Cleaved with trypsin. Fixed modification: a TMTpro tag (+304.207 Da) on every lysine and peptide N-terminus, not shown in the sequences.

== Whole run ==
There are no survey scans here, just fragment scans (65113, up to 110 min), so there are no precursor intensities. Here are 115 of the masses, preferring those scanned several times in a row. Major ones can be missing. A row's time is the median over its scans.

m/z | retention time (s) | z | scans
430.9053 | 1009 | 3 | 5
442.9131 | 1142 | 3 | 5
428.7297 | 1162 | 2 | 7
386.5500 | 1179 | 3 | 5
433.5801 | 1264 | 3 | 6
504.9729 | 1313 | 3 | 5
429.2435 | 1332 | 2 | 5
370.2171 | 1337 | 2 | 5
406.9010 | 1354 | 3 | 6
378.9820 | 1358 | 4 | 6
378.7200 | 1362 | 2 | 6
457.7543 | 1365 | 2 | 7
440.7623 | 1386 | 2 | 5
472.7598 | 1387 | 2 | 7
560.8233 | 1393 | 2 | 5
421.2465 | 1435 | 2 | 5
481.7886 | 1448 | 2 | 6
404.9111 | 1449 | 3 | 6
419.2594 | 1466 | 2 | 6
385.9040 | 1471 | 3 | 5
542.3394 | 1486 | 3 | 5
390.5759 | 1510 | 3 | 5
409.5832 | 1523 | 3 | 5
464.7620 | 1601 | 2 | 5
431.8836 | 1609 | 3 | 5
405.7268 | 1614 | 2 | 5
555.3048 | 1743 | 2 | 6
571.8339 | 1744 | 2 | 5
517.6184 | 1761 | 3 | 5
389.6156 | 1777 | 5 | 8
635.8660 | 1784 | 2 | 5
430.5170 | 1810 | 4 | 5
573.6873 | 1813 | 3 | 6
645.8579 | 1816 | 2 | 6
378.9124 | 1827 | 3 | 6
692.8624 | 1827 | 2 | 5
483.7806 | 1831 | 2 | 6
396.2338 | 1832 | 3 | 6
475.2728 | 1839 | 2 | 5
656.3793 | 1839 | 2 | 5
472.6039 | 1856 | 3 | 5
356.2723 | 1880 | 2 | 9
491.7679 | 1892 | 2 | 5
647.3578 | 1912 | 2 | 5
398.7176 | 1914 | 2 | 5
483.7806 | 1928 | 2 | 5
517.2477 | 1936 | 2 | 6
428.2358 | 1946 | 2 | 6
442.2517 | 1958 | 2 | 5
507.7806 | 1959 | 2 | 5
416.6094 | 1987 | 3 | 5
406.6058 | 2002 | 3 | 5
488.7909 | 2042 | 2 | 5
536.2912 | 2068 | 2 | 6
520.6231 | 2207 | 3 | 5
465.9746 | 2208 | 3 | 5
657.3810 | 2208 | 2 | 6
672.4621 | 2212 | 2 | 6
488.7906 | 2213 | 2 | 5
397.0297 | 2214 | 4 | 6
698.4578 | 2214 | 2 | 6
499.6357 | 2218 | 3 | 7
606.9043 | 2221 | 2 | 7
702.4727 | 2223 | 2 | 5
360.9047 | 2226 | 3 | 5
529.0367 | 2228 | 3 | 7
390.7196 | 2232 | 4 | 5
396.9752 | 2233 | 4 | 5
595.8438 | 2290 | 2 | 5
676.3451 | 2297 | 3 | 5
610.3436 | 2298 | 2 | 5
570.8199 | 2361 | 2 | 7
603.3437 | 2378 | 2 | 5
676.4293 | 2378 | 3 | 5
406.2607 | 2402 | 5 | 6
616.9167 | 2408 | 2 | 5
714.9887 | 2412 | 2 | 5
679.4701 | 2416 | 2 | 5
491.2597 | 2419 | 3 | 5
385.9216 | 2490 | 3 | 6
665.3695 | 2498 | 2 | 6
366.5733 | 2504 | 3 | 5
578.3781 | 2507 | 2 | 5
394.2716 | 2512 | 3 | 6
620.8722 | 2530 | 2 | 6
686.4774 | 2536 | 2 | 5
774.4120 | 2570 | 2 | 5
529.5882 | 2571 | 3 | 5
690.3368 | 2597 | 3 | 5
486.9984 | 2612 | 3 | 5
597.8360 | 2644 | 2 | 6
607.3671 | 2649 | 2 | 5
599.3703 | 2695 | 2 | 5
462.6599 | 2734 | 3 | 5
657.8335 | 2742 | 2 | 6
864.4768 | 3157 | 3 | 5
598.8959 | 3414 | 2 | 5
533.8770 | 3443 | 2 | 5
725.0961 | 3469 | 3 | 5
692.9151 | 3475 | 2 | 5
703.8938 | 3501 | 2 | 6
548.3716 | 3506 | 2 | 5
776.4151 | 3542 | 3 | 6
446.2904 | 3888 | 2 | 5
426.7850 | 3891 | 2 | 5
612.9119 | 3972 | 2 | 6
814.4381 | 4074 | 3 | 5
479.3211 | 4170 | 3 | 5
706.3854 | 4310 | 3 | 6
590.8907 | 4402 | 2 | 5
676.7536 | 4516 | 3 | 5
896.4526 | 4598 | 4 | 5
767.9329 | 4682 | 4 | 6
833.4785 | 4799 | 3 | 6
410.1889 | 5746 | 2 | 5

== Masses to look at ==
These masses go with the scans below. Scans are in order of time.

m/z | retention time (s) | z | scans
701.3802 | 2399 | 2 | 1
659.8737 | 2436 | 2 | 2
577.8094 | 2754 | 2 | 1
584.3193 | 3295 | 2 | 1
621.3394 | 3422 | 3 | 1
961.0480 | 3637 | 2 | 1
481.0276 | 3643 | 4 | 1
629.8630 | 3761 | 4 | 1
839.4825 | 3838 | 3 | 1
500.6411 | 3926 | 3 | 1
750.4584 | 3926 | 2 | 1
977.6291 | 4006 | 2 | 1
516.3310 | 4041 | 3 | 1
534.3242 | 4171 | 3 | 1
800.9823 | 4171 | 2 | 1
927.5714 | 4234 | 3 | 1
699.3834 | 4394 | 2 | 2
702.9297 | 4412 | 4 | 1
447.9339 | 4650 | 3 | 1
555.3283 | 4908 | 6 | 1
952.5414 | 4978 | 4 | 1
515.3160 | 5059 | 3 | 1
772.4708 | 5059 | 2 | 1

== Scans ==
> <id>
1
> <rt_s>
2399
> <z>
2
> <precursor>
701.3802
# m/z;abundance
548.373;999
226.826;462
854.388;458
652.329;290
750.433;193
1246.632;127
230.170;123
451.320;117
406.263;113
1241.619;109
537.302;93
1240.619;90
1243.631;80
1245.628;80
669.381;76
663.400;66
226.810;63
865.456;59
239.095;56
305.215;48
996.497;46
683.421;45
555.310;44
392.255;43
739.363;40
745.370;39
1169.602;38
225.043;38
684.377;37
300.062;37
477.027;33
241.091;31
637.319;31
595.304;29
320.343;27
Matched peaks: 305.22: cleaved tag; 406.26: b1; 451.32: y1; 537.30: b2; 548.37: y2; 652.33: b3; 663.40: y3; 739.36: b4; 750.43: y4; 854.39: b5; 865.46: y5; 996.50: y6
Match: TMN(+0.98)SDPK
P(correct): 99%

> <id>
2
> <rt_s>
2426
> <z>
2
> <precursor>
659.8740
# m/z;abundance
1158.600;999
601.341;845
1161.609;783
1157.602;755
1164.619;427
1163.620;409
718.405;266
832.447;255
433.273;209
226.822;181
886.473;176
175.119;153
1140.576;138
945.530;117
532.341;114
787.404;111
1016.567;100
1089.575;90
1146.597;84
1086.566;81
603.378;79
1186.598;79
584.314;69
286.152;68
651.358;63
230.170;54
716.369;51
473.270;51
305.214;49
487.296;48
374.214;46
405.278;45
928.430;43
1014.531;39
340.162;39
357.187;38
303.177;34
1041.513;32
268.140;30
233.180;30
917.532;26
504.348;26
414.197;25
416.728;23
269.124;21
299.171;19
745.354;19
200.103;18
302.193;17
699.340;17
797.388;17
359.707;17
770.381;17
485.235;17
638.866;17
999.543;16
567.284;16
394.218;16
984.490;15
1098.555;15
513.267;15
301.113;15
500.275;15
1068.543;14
Matched peaks: 175.12: y1; 286.15: y2-NH3; 299.17: internal-NLA; 301.11: internal-ADN; 303.18: y2; 305.21: cleaved tag; 357.19: y3-NH3; 374.21: y3; 405.28: a1; 414.20: internal-ADNL; 433.27: b1; 487.30: y4; 504.35: a2; 532.34: b2; 584.31: y5-NH3; 601.34: y5; 603.38: b3; 651.36: p-NH3^2; 699.34: y6-NH3; 716.37: y6; 718.41: b4; 770.38: y7-NH3; 787.40: y7; 832.45: b5; 886.47: y8; 917.53: a6; 945.53: b6; 999.54: b7-NH3; 1016.57: b7
Match: QVADNLAQR
P(correct): 99%

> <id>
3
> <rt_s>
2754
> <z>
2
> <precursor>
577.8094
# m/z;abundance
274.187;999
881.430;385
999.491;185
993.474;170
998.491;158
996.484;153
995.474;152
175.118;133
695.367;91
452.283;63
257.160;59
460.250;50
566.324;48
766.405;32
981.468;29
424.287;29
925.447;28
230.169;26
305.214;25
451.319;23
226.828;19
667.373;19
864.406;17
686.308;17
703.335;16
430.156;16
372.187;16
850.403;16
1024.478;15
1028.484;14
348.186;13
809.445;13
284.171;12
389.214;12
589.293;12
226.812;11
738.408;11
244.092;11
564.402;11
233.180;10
Matched peaks: 175.12: y1; 244.09: internal-NE; 257.16: y2-NH3; 274.19: y2; 305.21: cleaved tag; 372.19: y3-NH3; 389.21: y3; 424.29: a1; 430.16: internal-NEAD; 452.28: b1; 460.25: y4; 566.32: b2; 589.29: y5; 667.37: a3; 686.31: y6-NH3; 695.37: b3; 703.34: y6; 738.41: a4; 766.41: b4; 864.41: b5-NH3; 881.43: b5
Match: FNEADVR
P(correct): 99%

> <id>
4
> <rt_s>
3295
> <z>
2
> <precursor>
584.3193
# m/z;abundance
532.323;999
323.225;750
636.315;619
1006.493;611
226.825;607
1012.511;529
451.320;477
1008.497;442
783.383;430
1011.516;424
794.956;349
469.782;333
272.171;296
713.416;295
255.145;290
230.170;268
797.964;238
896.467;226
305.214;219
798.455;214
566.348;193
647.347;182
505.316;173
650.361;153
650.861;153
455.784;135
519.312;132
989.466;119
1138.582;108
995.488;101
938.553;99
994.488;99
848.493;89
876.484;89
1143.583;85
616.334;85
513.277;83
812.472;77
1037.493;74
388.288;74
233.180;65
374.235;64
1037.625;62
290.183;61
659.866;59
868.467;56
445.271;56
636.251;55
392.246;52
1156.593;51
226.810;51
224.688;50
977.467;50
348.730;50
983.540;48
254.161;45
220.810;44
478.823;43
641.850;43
Matched peaks: 254.16: y2-H2O; 255.15: y2-NH3; 272.17: y2; 305.21: cleaved tag; 392.25: b1; 532.32: y4; 636.32: b3; 647.35: y5; 783.38: b4; 868.47: a5; 896.47: b5
Match: SEDFIPR
P(correct): 98%

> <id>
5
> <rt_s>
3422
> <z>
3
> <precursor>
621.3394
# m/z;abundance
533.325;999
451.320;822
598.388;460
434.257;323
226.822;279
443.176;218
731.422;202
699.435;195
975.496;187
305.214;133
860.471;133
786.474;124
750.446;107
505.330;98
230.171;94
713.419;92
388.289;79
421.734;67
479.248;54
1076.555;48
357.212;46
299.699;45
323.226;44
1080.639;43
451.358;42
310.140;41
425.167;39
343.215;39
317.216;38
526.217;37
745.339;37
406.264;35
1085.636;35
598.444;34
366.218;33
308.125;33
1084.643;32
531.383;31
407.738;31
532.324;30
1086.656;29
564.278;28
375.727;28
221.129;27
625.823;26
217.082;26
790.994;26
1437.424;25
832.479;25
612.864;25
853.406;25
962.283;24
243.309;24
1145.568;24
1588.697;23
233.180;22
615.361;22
Matched peaks: 217.08: internal-DT; 299.70: y2^2; 305.21: cleaved tag; 406.26: a1; 434.26: b1; 443.18: internal-PTED; 451.32: y1; 505.33: a2; 533.33: b2; 598.39: y2; 699.44: y3; 713.42: b4-H2O; 731.42: b4; 786.47: y4; 832.48: a5; 860.47: b5; 975.50: b6; 1145.57: b8-H2O
Match: EVPTEDTSTFK
P(correct): 99%

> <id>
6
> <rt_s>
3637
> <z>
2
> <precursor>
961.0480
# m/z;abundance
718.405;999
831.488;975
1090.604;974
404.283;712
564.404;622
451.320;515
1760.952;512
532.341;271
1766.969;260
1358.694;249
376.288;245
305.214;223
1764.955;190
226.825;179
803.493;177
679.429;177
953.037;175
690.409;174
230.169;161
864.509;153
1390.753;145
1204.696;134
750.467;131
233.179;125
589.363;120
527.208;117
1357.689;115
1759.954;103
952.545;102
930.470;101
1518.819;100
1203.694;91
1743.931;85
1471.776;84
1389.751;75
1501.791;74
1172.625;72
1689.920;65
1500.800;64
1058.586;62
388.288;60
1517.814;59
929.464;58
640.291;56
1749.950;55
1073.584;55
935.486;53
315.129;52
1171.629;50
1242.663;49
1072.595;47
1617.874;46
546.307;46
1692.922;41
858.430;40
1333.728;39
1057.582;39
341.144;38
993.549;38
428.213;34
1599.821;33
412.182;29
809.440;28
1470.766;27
Matched peaks: 305.21: cleaved tag; 315.13: internal-QGE; 341.14: internal-PEN; 376.29: a1; 404.28: b1; 412.18: internal-PENA; 428.21: internal-QGEI; 451.32: y1; 527.21: internal-PENAD; 532.34: b2; 564.40: y2; 589.36: b3; 640.29: internal-PENADL; 679.43: y3; 690.41: a4; 718.41: b4; 750.47: y4; 803.49: a5; 831.49: b5; 864.51: y5; 993.55: y6; 1057.58: b7; 1072.60: y7-H2O; 1073.58: y7-NH3; 1090.60: y7; 1171.63: b8; 1172.63: b8 isotope; 1203.69: y8; 1204.70: y8 isotope; 1242.66: b9; 1357.69: b10; 1389.75: y10; 1470.77: b11; 1517.81: y11; 1518.82: y11 isotope
Match: VQGEIPENADLK
P(correct): 99%

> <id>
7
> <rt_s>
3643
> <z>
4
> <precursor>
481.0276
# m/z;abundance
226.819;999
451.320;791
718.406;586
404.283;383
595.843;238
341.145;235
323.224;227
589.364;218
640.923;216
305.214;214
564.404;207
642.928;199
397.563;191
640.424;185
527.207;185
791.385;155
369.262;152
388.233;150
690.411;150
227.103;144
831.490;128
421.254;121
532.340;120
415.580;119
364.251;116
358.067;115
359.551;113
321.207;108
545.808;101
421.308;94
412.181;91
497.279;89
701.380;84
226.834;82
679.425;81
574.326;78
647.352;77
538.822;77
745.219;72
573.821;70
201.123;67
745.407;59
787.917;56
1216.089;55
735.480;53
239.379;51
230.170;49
The same neutral mass as scan 6, in a different charge state and at about the same time. Shared peaks include that scan's b1, b2, b3, b4, b5, y1, y2 and y3.
Matched peaks: 305.21: cleaved tag; 341.15: internal-PEN; 404.28: b1; 412.18: internal-PENA; 451.32: y1; 497.28: y6^2; 527.21: internal-PENAD; 532.34: b2; 545.81: y7^2; 564.40: y2; 589.36: b3; 679.43: y3; 690.41: a4; 701.38: b4-NH3; 718.41: b4; 831.49: b5
Match: VQGEIPENADLK
P(correct): 99%

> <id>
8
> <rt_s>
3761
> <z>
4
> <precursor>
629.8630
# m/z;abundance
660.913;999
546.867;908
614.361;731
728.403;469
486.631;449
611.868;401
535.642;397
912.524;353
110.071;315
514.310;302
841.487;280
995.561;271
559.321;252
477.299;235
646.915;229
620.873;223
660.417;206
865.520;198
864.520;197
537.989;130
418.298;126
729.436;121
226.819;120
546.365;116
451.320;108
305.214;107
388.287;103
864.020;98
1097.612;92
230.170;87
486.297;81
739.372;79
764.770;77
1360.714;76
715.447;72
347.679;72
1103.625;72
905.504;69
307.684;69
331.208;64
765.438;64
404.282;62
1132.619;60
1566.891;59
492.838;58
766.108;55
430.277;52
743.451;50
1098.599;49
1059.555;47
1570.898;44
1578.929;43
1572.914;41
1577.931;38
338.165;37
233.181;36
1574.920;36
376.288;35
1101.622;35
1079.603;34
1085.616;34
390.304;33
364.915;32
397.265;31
Matched peaks: 110.07: imm(H); 305.21: cleaved tag; 307.68: y6^2; 331.21: y3; 390.30: a1; 418.30: b1; 430.28: y4; 486.63: b7^3; 535.64: b8^3; 546.87: b4^2; 559.32: b9^3; 614.36: y6; 660.42: b3; 660.91: b6^2; 728.40: y7; 729.44: b7^2; 841.49: y8; 912.52: y9; 995.56: y10-CH4SO; 1059.56: y10; 1132.62: y11-CH4SO; 1360.71: y13-CH4SO
Match: LIEKPMHM(+15.99)ALNPSVGVR
P(correct): 99%

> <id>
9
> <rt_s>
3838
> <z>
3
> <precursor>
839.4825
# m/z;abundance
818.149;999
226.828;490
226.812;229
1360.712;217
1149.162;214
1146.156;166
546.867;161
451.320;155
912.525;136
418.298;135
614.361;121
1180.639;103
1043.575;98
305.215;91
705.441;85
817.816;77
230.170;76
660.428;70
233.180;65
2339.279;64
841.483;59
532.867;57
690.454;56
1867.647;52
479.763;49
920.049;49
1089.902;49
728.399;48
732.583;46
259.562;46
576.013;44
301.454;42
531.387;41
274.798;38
Same neutral mass as scan 8, in a different charge state. A modification may sit on another residue here, which would move the fragments between the two sites. The peaks in common include that scan's b1, b3, b4^2, y6, y7, y8 and y9.
Matched peaks: 305.22: cleaved tag; 418.30: b1; 531.39: b2; 546.87: b4^2; 614.36: y6; 660.43: b3; 728.40: y7; 818.15: p-CH4SO^3; 841.48: y8; 912.53: y9; 1043.58: y10; 1180.64: y11; 1360.71: y13-CH4SO
Match: LIEKPM(+15.99)HMALNPSVGVR
P(correct): 98%

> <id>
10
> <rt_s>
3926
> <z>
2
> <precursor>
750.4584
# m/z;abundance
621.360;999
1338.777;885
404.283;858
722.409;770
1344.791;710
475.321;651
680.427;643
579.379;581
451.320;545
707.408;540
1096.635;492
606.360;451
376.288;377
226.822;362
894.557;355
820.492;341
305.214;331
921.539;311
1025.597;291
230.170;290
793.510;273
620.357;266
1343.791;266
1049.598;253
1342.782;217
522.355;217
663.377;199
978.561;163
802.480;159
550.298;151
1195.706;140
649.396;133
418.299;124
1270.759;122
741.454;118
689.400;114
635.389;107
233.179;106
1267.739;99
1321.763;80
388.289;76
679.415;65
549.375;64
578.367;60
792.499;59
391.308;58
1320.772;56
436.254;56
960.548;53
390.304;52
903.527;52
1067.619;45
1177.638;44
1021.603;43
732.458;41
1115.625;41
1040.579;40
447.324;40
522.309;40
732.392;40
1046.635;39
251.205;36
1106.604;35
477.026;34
Matched peaks: 305.21: cleaved tag; 376.29: a1; 404.28: b1; 447.32: a2; 451.32: y1; 475.32: b2; 522.36: y2; 578.37: a3; 579.38: y3; 606.36: b3; 679.42: a4; 680.43: y4; 689.40: b4-H2O; 707.41: b4; 741.45: p-H2O^2; 792.50: a5; 793.51: y5; 802.48: b5-H2O; 820.49: b5; 894.56: y6; 903.53: b6-H2O; 921.54: b6; 960.55: b7-H2O; 978.56: b7; 1021.60: a8; 1025.60: y7; 1049.60: b8; 1096.64: y8
Match: VAMTLTGAK
P(correct): 99%

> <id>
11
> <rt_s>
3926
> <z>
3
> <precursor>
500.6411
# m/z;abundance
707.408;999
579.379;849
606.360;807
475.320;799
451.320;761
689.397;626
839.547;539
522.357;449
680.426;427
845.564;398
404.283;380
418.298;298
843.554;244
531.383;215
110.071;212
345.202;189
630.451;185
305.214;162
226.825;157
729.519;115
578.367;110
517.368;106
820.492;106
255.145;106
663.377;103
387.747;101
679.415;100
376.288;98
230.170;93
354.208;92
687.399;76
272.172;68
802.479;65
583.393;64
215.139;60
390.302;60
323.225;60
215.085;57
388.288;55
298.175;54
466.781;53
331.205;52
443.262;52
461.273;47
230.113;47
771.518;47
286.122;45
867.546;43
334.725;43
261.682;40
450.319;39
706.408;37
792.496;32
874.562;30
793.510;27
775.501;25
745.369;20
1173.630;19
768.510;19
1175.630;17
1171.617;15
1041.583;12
The same neutral mass as scan 10, in a different charge state and at about the same time. Recurring here: scan 10's b3, b4, b5, y1, y2, y3, y4 and y5.
Matched peaks: 215.14: internal-TL; 230.11: internal-TGA; 261.68: y2^2; 305.21: cleaved tag; 376.29: a1; 404.28: b1; 451.32: y1; 475.32: b2; 522.36: y2; 578.37: a3; 579.38: y3; 606.36: b3; 679.42: a4; 680.43: y4; 689.40: b4-H2O; 707.41: b4; 775.50: y5-H2O; 792.50: a5; 793.51: y5; 802.48: b5-H2O; 820.49: b5
Match: VAMTLTGAK
P(correct): 99%

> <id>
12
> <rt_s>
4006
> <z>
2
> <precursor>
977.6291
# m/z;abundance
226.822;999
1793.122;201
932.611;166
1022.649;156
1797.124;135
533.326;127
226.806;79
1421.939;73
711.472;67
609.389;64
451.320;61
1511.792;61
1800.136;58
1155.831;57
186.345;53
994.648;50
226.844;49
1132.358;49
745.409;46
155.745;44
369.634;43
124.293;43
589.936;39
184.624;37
Matched peaks: 451.32: y1; 533.33: b2; 609.39: y3; 711.47: y8^2; 932.61: y6; 994.65: a4; 1022.65: b4; 1421.94: y8
Match: LDGKPLLTGK
P(correct): 90%

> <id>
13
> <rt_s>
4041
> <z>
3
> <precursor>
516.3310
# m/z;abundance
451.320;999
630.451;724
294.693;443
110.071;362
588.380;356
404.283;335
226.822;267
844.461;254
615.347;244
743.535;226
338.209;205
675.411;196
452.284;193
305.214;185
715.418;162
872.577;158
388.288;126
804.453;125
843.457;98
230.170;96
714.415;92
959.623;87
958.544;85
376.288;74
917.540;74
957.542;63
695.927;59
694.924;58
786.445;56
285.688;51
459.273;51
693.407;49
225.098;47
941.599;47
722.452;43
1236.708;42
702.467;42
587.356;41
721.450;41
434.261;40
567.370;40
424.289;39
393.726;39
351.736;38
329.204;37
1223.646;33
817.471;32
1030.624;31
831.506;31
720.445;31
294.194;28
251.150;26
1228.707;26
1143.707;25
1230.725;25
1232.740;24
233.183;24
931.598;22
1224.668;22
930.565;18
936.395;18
Matched peaks: 110.07: imm(H); 225.10: internal-SH; 294.69: y2^2; 305.21: cleaved tag; 329.20: y3-H2O^2; 338.21: y3^2; 376.29: a1; 393.73: y4-H2O^2; 404.28: b1; 451.32: y1; 459.27: y5^2; 588.38: y2; 630.45: b3; 675.41: y3; 743.54: b4; 786.45: y4-H2O; 804.45: y4; 872.58: b5; 917.54: y5; 941.60: b6-H2O; 1030.62: y6; 1143.71: y7
Match: VLLLESHK
P(correct): 99%

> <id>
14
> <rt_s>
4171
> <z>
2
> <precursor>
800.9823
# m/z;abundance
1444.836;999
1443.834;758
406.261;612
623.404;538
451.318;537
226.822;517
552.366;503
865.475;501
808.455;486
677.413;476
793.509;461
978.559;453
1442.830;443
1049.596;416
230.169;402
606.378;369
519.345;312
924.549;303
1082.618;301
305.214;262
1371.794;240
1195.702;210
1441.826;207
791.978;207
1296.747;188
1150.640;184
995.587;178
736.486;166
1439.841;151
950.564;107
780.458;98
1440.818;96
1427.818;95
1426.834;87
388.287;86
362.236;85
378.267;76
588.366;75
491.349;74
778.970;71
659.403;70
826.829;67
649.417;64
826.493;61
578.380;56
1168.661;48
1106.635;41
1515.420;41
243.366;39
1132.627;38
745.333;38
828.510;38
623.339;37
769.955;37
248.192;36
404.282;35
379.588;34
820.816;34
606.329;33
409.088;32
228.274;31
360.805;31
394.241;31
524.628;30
Matched peaks: 305.21: cleaved tag; 378.27: a1; 406.26: b1; 451.32: y1; 491.35: a2; 519.35: b2; 552.37: y2; 578.38: a3; 588.37: b3-H2O; 606.38: b3; 623.40: y3; 649.42: a4; 659.40: b4-H2O; 677.41: b4; 736.49: y4; 780.46: a5; 791.98: p-H2O^2; 793.51: y5; 808.46: b5; 865.48: b6; 924.55: y6; 950.56: a7; 978.56: b7; 995.59: y7; 1049.60: b8; 1082.62: y8; 1132.63: b9-H2O; 1150.64: b9; 1195.70: y9
Match: TLSAMGLATK
P(correct): 99%

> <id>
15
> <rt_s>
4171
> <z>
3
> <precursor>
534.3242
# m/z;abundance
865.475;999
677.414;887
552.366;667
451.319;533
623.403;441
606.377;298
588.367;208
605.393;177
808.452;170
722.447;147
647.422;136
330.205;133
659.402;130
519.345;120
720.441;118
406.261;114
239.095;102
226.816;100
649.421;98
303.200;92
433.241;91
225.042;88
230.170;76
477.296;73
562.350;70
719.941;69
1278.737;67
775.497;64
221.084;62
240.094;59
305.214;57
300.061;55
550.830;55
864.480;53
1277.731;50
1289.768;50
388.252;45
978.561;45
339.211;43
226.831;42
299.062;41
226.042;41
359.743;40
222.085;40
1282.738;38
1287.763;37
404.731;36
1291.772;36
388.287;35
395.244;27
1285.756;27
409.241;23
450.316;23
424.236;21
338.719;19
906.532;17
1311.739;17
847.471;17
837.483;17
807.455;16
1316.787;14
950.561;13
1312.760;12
The same neutral mass as scan 14, in a different charge state and at about the same time. Shared peaks include scan 14's b3, b4, b5, b6, b7, y1, y2 and y3.
Matched peaks: 303.20: y3-H2O^2; 305.21: cleaved tag; 359.74: y4-H2O^2; 388.25: y5-H2O^2; 406.26: b1; 451.32: y1; 519.35: b2; 552.37: y2; 588.37: b3-H2O; 605.39: y3-H2O; 606.38: b3; 623.40: y3; 649.42: a4; 659.40: b4-H2O; 677.41: b4; 775.50: y5-H2O; 808.45: b5; 837.48: a6; 847.47: b6-H2O; 865.48: b6; 906.53: y6-H2O; 950.56: a7; 978.56: b7
Match: TLSAMGLATK
P(correct): 99%

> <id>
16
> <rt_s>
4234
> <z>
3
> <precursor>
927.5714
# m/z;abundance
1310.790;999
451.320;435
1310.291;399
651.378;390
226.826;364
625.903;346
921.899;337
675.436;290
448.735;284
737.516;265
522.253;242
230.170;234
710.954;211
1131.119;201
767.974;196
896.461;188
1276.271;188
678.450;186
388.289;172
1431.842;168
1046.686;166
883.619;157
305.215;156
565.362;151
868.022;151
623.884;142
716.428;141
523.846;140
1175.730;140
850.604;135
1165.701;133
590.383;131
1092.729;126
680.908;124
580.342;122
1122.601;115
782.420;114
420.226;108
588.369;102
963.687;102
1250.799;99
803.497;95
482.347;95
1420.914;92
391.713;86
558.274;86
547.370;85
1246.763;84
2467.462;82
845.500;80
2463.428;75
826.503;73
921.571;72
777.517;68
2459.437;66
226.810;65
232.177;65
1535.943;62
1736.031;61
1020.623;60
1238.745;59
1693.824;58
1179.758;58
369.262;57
Matched peaks: 305.22: cleaved tag; 369.26: b1^2; 451.32: y1; 482.35: b3^2; 523.85: y3^2; 588.37: y4^2; 590.38: b5^2; 623.88: y5^2; 625.90: b6^2; 675.44: b7^2; 680.91: y6^2; 710.95: b8^2; 716.43: y7^2; 737.52: b1; 767.97: b9^2; 803.50: b10^2; 850.60: b2; 868.02: b11^2; 883.62: y2; 921.57: p-H2O^3; 921.90: p-NH3^3; 963.69: b3; 1046.69: y3; 1092.73: b4; 1165.70: b13^2; 1175.73: y4; 1179.76: b5; 1246.76: y5; 1250.80: b6; 1420.91: b8; 1431.84: y7
Match: KLIESAVANAEYKK
P(correct): 99%
Likely co-fragmented peptide: GAFAMGGM(+15.99)AAFIPSKDEEHNNQVLNK/4 at m/z 926.99, with 565.36: y2; 580.34: b3; 651.38: b4; 678.45: y3; 777.52: y4; 782.42: b5; 896.46: b7

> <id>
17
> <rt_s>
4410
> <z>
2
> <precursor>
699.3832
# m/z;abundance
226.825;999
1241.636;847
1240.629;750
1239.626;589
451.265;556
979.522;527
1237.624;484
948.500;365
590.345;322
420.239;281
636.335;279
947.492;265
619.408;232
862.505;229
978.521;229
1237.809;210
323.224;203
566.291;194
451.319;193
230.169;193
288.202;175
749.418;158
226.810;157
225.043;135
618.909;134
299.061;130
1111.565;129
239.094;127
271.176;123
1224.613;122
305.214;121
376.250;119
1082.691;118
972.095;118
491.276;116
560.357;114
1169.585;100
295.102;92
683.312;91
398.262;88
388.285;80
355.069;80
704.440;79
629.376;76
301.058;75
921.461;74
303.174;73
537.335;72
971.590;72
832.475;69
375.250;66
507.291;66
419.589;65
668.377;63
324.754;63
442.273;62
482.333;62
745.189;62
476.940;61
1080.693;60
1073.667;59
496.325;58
Matched peaks: 271.18: y2-NH3; 288.20: y2; 305.21: cleaved tag; 420.24: b1; 451.27: y3; 491.28: b2; 566.29: y4; 590.35: b3; 832.48: b5; 947.49: b6; 978.52: y8
Match: DAVLEDYLR
P(correct): 99%

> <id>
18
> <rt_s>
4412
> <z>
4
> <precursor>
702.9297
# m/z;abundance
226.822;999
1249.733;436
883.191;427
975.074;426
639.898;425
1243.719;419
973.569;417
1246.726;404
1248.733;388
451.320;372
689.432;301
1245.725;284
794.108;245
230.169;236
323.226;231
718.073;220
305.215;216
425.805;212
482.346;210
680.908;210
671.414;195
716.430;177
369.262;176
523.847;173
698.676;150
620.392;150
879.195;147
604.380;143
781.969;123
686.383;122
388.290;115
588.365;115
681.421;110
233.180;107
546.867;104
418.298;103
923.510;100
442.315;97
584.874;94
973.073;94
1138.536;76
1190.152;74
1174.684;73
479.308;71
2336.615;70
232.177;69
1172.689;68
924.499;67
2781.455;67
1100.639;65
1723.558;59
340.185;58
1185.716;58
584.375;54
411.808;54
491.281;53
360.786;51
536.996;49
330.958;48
Against scan 16, this peptide measures about 28.00 Da heavier. The peaks in common include that scan's b1^2, b3^2, y1, y3^2, y4^2, y6^2 and y7^2. Shifted by that mass, divided by the ion's charge: that scan's b5^2 to 604.38, b6^2 to 639.90, b7^2 to 689.43, b9^2 to 781.97.
Matched peaks: 305.22: cleaved tag; 369.26: b1^2; 425.81: b2^2; 442.32: y2^2; 451.32: y1; 482.35: b3^2; 523.85: y3^2; 546.87: b4^2; 588.37: y4^2; 604.38: b5^2; 639.90: b6^2; 680.91: y6^2; 689.43: b7^2; 698.68: p-NH3^4; 716.43: y7^2; 781.97: b9^2; 923.51: y11^2
Match: KLIES(+27.99)AVANAEYKK
P(correct): 90%

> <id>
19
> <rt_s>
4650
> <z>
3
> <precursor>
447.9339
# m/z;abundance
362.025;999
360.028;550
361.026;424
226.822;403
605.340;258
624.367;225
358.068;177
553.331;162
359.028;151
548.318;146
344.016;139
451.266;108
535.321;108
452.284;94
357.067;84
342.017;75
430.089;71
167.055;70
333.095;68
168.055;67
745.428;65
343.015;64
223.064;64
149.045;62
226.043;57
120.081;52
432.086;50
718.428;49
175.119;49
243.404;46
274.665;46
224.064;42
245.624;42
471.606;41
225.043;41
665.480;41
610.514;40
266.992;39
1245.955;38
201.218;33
Matched peaks: 120.08: imm(F); 175.12: y1; 274.67: y4^2; 451.27: y3; 452.28: b1; 535.32: b2-H2O; 548.32: y4; 553.33: b2; 605.34: y5; 624.37: b3; 718.43: y6
Match: FTALGPYIR
P(correct): 99%

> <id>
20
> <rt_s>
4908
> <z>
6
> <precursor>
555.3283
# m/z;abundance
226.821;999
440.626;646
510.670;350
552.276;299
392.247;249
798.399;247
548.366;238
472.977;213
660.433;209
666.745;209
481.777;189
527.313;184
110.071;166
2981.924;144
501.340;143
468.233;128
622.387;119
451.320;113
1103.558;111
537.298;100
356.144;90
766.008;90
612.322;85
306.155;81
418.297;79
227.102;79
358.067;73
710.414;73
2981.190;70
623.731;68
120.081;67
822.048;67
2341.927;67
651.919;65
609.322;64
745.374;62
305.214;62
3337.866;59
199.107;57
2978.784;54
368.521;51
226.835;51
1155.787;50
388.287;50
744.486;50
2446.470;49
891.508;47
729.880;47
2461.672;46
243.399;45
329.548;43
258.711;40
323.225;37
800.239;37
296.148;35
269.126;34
Matched peaks: 110.07: imm(H); 199.11: internal-PE-CO; 227.10: internal-PE; 305.21: cleaved tag; 306.16: internal-PAH; 356.14: internal-PEE; 368.52: y10^3; 440.63: b6^3; 468.23: y8^2; 472.98: b7^3; 510.67: b8^3; 548.37: b9^3; 552.28: y10^2; 612.32: y6; 623.73: b11^3; 651.92: b6-NH3^2; 660.43: b6^2; 666.75: b12^3; 729.88: y13^2; 798.40: y7; 822.05: b9^2; 1103.56: y10
Match: RVVLKDPLLPEELLPAHWAGHTAR
P(correct): 90%

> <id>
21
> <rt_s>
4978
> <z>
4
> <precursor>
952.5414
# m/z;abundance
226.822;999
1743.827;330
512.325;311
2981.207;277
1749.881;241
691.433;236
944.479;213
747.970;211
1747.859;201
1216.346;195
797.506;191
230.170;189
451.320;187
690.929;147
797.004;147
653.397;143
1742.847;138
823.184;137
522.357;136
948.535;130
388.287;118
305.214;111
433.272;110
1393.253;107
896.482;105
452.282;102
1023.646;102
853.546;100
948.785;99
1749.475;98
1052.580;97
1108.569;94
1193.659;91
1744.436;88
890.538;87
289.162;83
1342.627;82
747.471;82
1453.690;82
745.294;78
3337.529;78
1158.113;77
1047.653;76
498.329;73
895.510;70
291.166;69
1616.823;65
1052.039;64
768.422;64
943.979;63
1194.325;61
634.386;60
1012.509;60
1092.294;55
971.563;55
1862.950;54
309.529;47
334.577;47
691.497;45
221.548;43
Matched peaks: 305.21: cleaved tag; 433.27: b1; 451.32: y1; 512.33: b4^2; 522.36: y2; 634.39: b6^2; 653.40: y3; 690.93: b7^2; 691.43: b7^2 isotope; 747.47: b8^2; 768.42: y4; 797.00: b9^2; 797.51: b9^2 isotope; 853.55: b10^2; 896.48: y5; 1023.65: b4
Match: QTGKPFLLVINKVDSDQDQDMAK
P(correct): 99%

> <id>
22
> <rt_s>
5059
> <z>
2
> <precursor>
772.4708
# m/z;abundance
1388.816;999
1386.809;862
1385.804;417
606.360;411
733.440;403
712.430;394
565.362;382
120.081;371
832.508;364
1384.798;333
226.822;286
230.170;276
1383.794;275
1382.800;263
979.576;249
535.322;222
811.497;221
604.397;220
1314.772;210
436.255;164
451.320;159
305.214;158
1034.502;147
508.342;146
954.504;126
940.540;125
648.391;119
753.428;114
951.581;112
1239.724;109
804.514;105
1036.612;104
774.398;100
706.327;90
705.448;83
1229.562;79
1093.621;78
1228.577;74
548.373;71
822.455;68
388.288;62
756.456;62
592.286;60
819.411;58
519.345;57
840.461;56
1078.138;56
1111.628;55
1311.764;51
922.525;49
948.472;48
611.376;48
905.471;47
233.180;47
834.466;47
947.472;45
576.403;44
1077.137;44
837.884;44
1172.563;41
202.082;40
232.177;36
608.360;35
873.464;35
Matched peaks: 120.08: imm(F); 305.21: cleaved tag; 451.32: y1; 565.36: y2; 576.40: a3; 604.40: b3; 712.43: y3; 804.51: a5; 832.51: b5; 922.53: y5-H2O; 940.54: y5; 951.58: a6; 979.58: b6; 1093.62: b7
Match: TVVDLFNK
P(correct): 90%

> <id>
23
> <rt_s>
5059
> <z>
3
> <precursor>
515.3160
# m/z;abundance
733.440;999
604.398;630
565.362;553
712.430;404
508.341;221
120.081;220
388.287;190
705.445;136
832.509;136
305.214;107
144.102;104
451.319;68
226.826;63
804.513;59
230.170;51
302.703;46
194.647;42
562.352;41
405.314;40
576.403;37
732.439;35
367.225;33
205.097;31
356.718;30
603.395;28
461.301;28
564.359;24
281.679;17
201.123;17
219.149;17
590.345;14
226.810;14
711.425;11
Same neutral mass as scan 22, in a different charge state and at about the same time. Recurring here: that scan's b3, b5, y1, y2 and y3.
Matched peaks: 120.08: imm(F); 305.21: cleaved tag; 356.72: y3^2; 451.32: y1; 565.36: y2; 576.40: a3; 604.40: b3; 712.43: y3; 804.51: a5; 832.51: b5
Match: TVVDLFNK
P(correct): 85%

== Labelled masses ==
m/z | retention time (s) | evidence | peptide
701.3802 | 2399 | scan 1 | TMN(+0.98)SDPK
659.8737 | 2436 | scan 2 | QVADNLAQR
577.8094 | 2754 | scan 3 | FNEADVR
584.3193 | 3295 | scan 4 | SEDFIPR
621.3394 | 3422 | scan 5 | EVPTEDTSTFK
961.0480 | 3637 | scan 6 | VQGEIPENADLK
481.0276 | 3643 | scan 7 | VQGEIPENADLK
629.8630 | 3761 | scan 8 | LIEKPMHM(+15.99)ALNPSVGVR
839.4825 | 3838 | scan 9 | LIEKPM(+15.99)HMALNPSVGVR
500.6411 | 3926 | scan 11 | VAMTLTGAK
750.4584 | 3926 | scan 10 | VAMTLTGAK
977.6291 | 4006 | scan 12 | LDGKPLLTGK
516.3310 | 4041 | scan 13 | VLLLESHK
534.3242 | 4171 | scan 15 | TLSAMGLATK
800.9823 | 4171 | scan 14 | TLSAMGLATK
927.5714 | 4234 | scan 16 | KLIESAVANAEYKK
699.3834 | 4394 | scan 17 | DAVLEDYLR
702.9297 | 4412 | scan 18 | KLIES(+27.99)AVANAEYKK
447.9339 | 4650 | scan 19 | FTALGPYIR
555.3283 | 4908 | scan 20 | RVVLKDPLLPEELLPAHWAGHTAR
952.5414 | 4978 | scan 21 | QTGKPFLLVINKVDSDQDQDMAK
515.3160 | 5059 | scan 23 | TVVDLFNK
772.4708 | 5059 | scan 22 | TVVDLFNK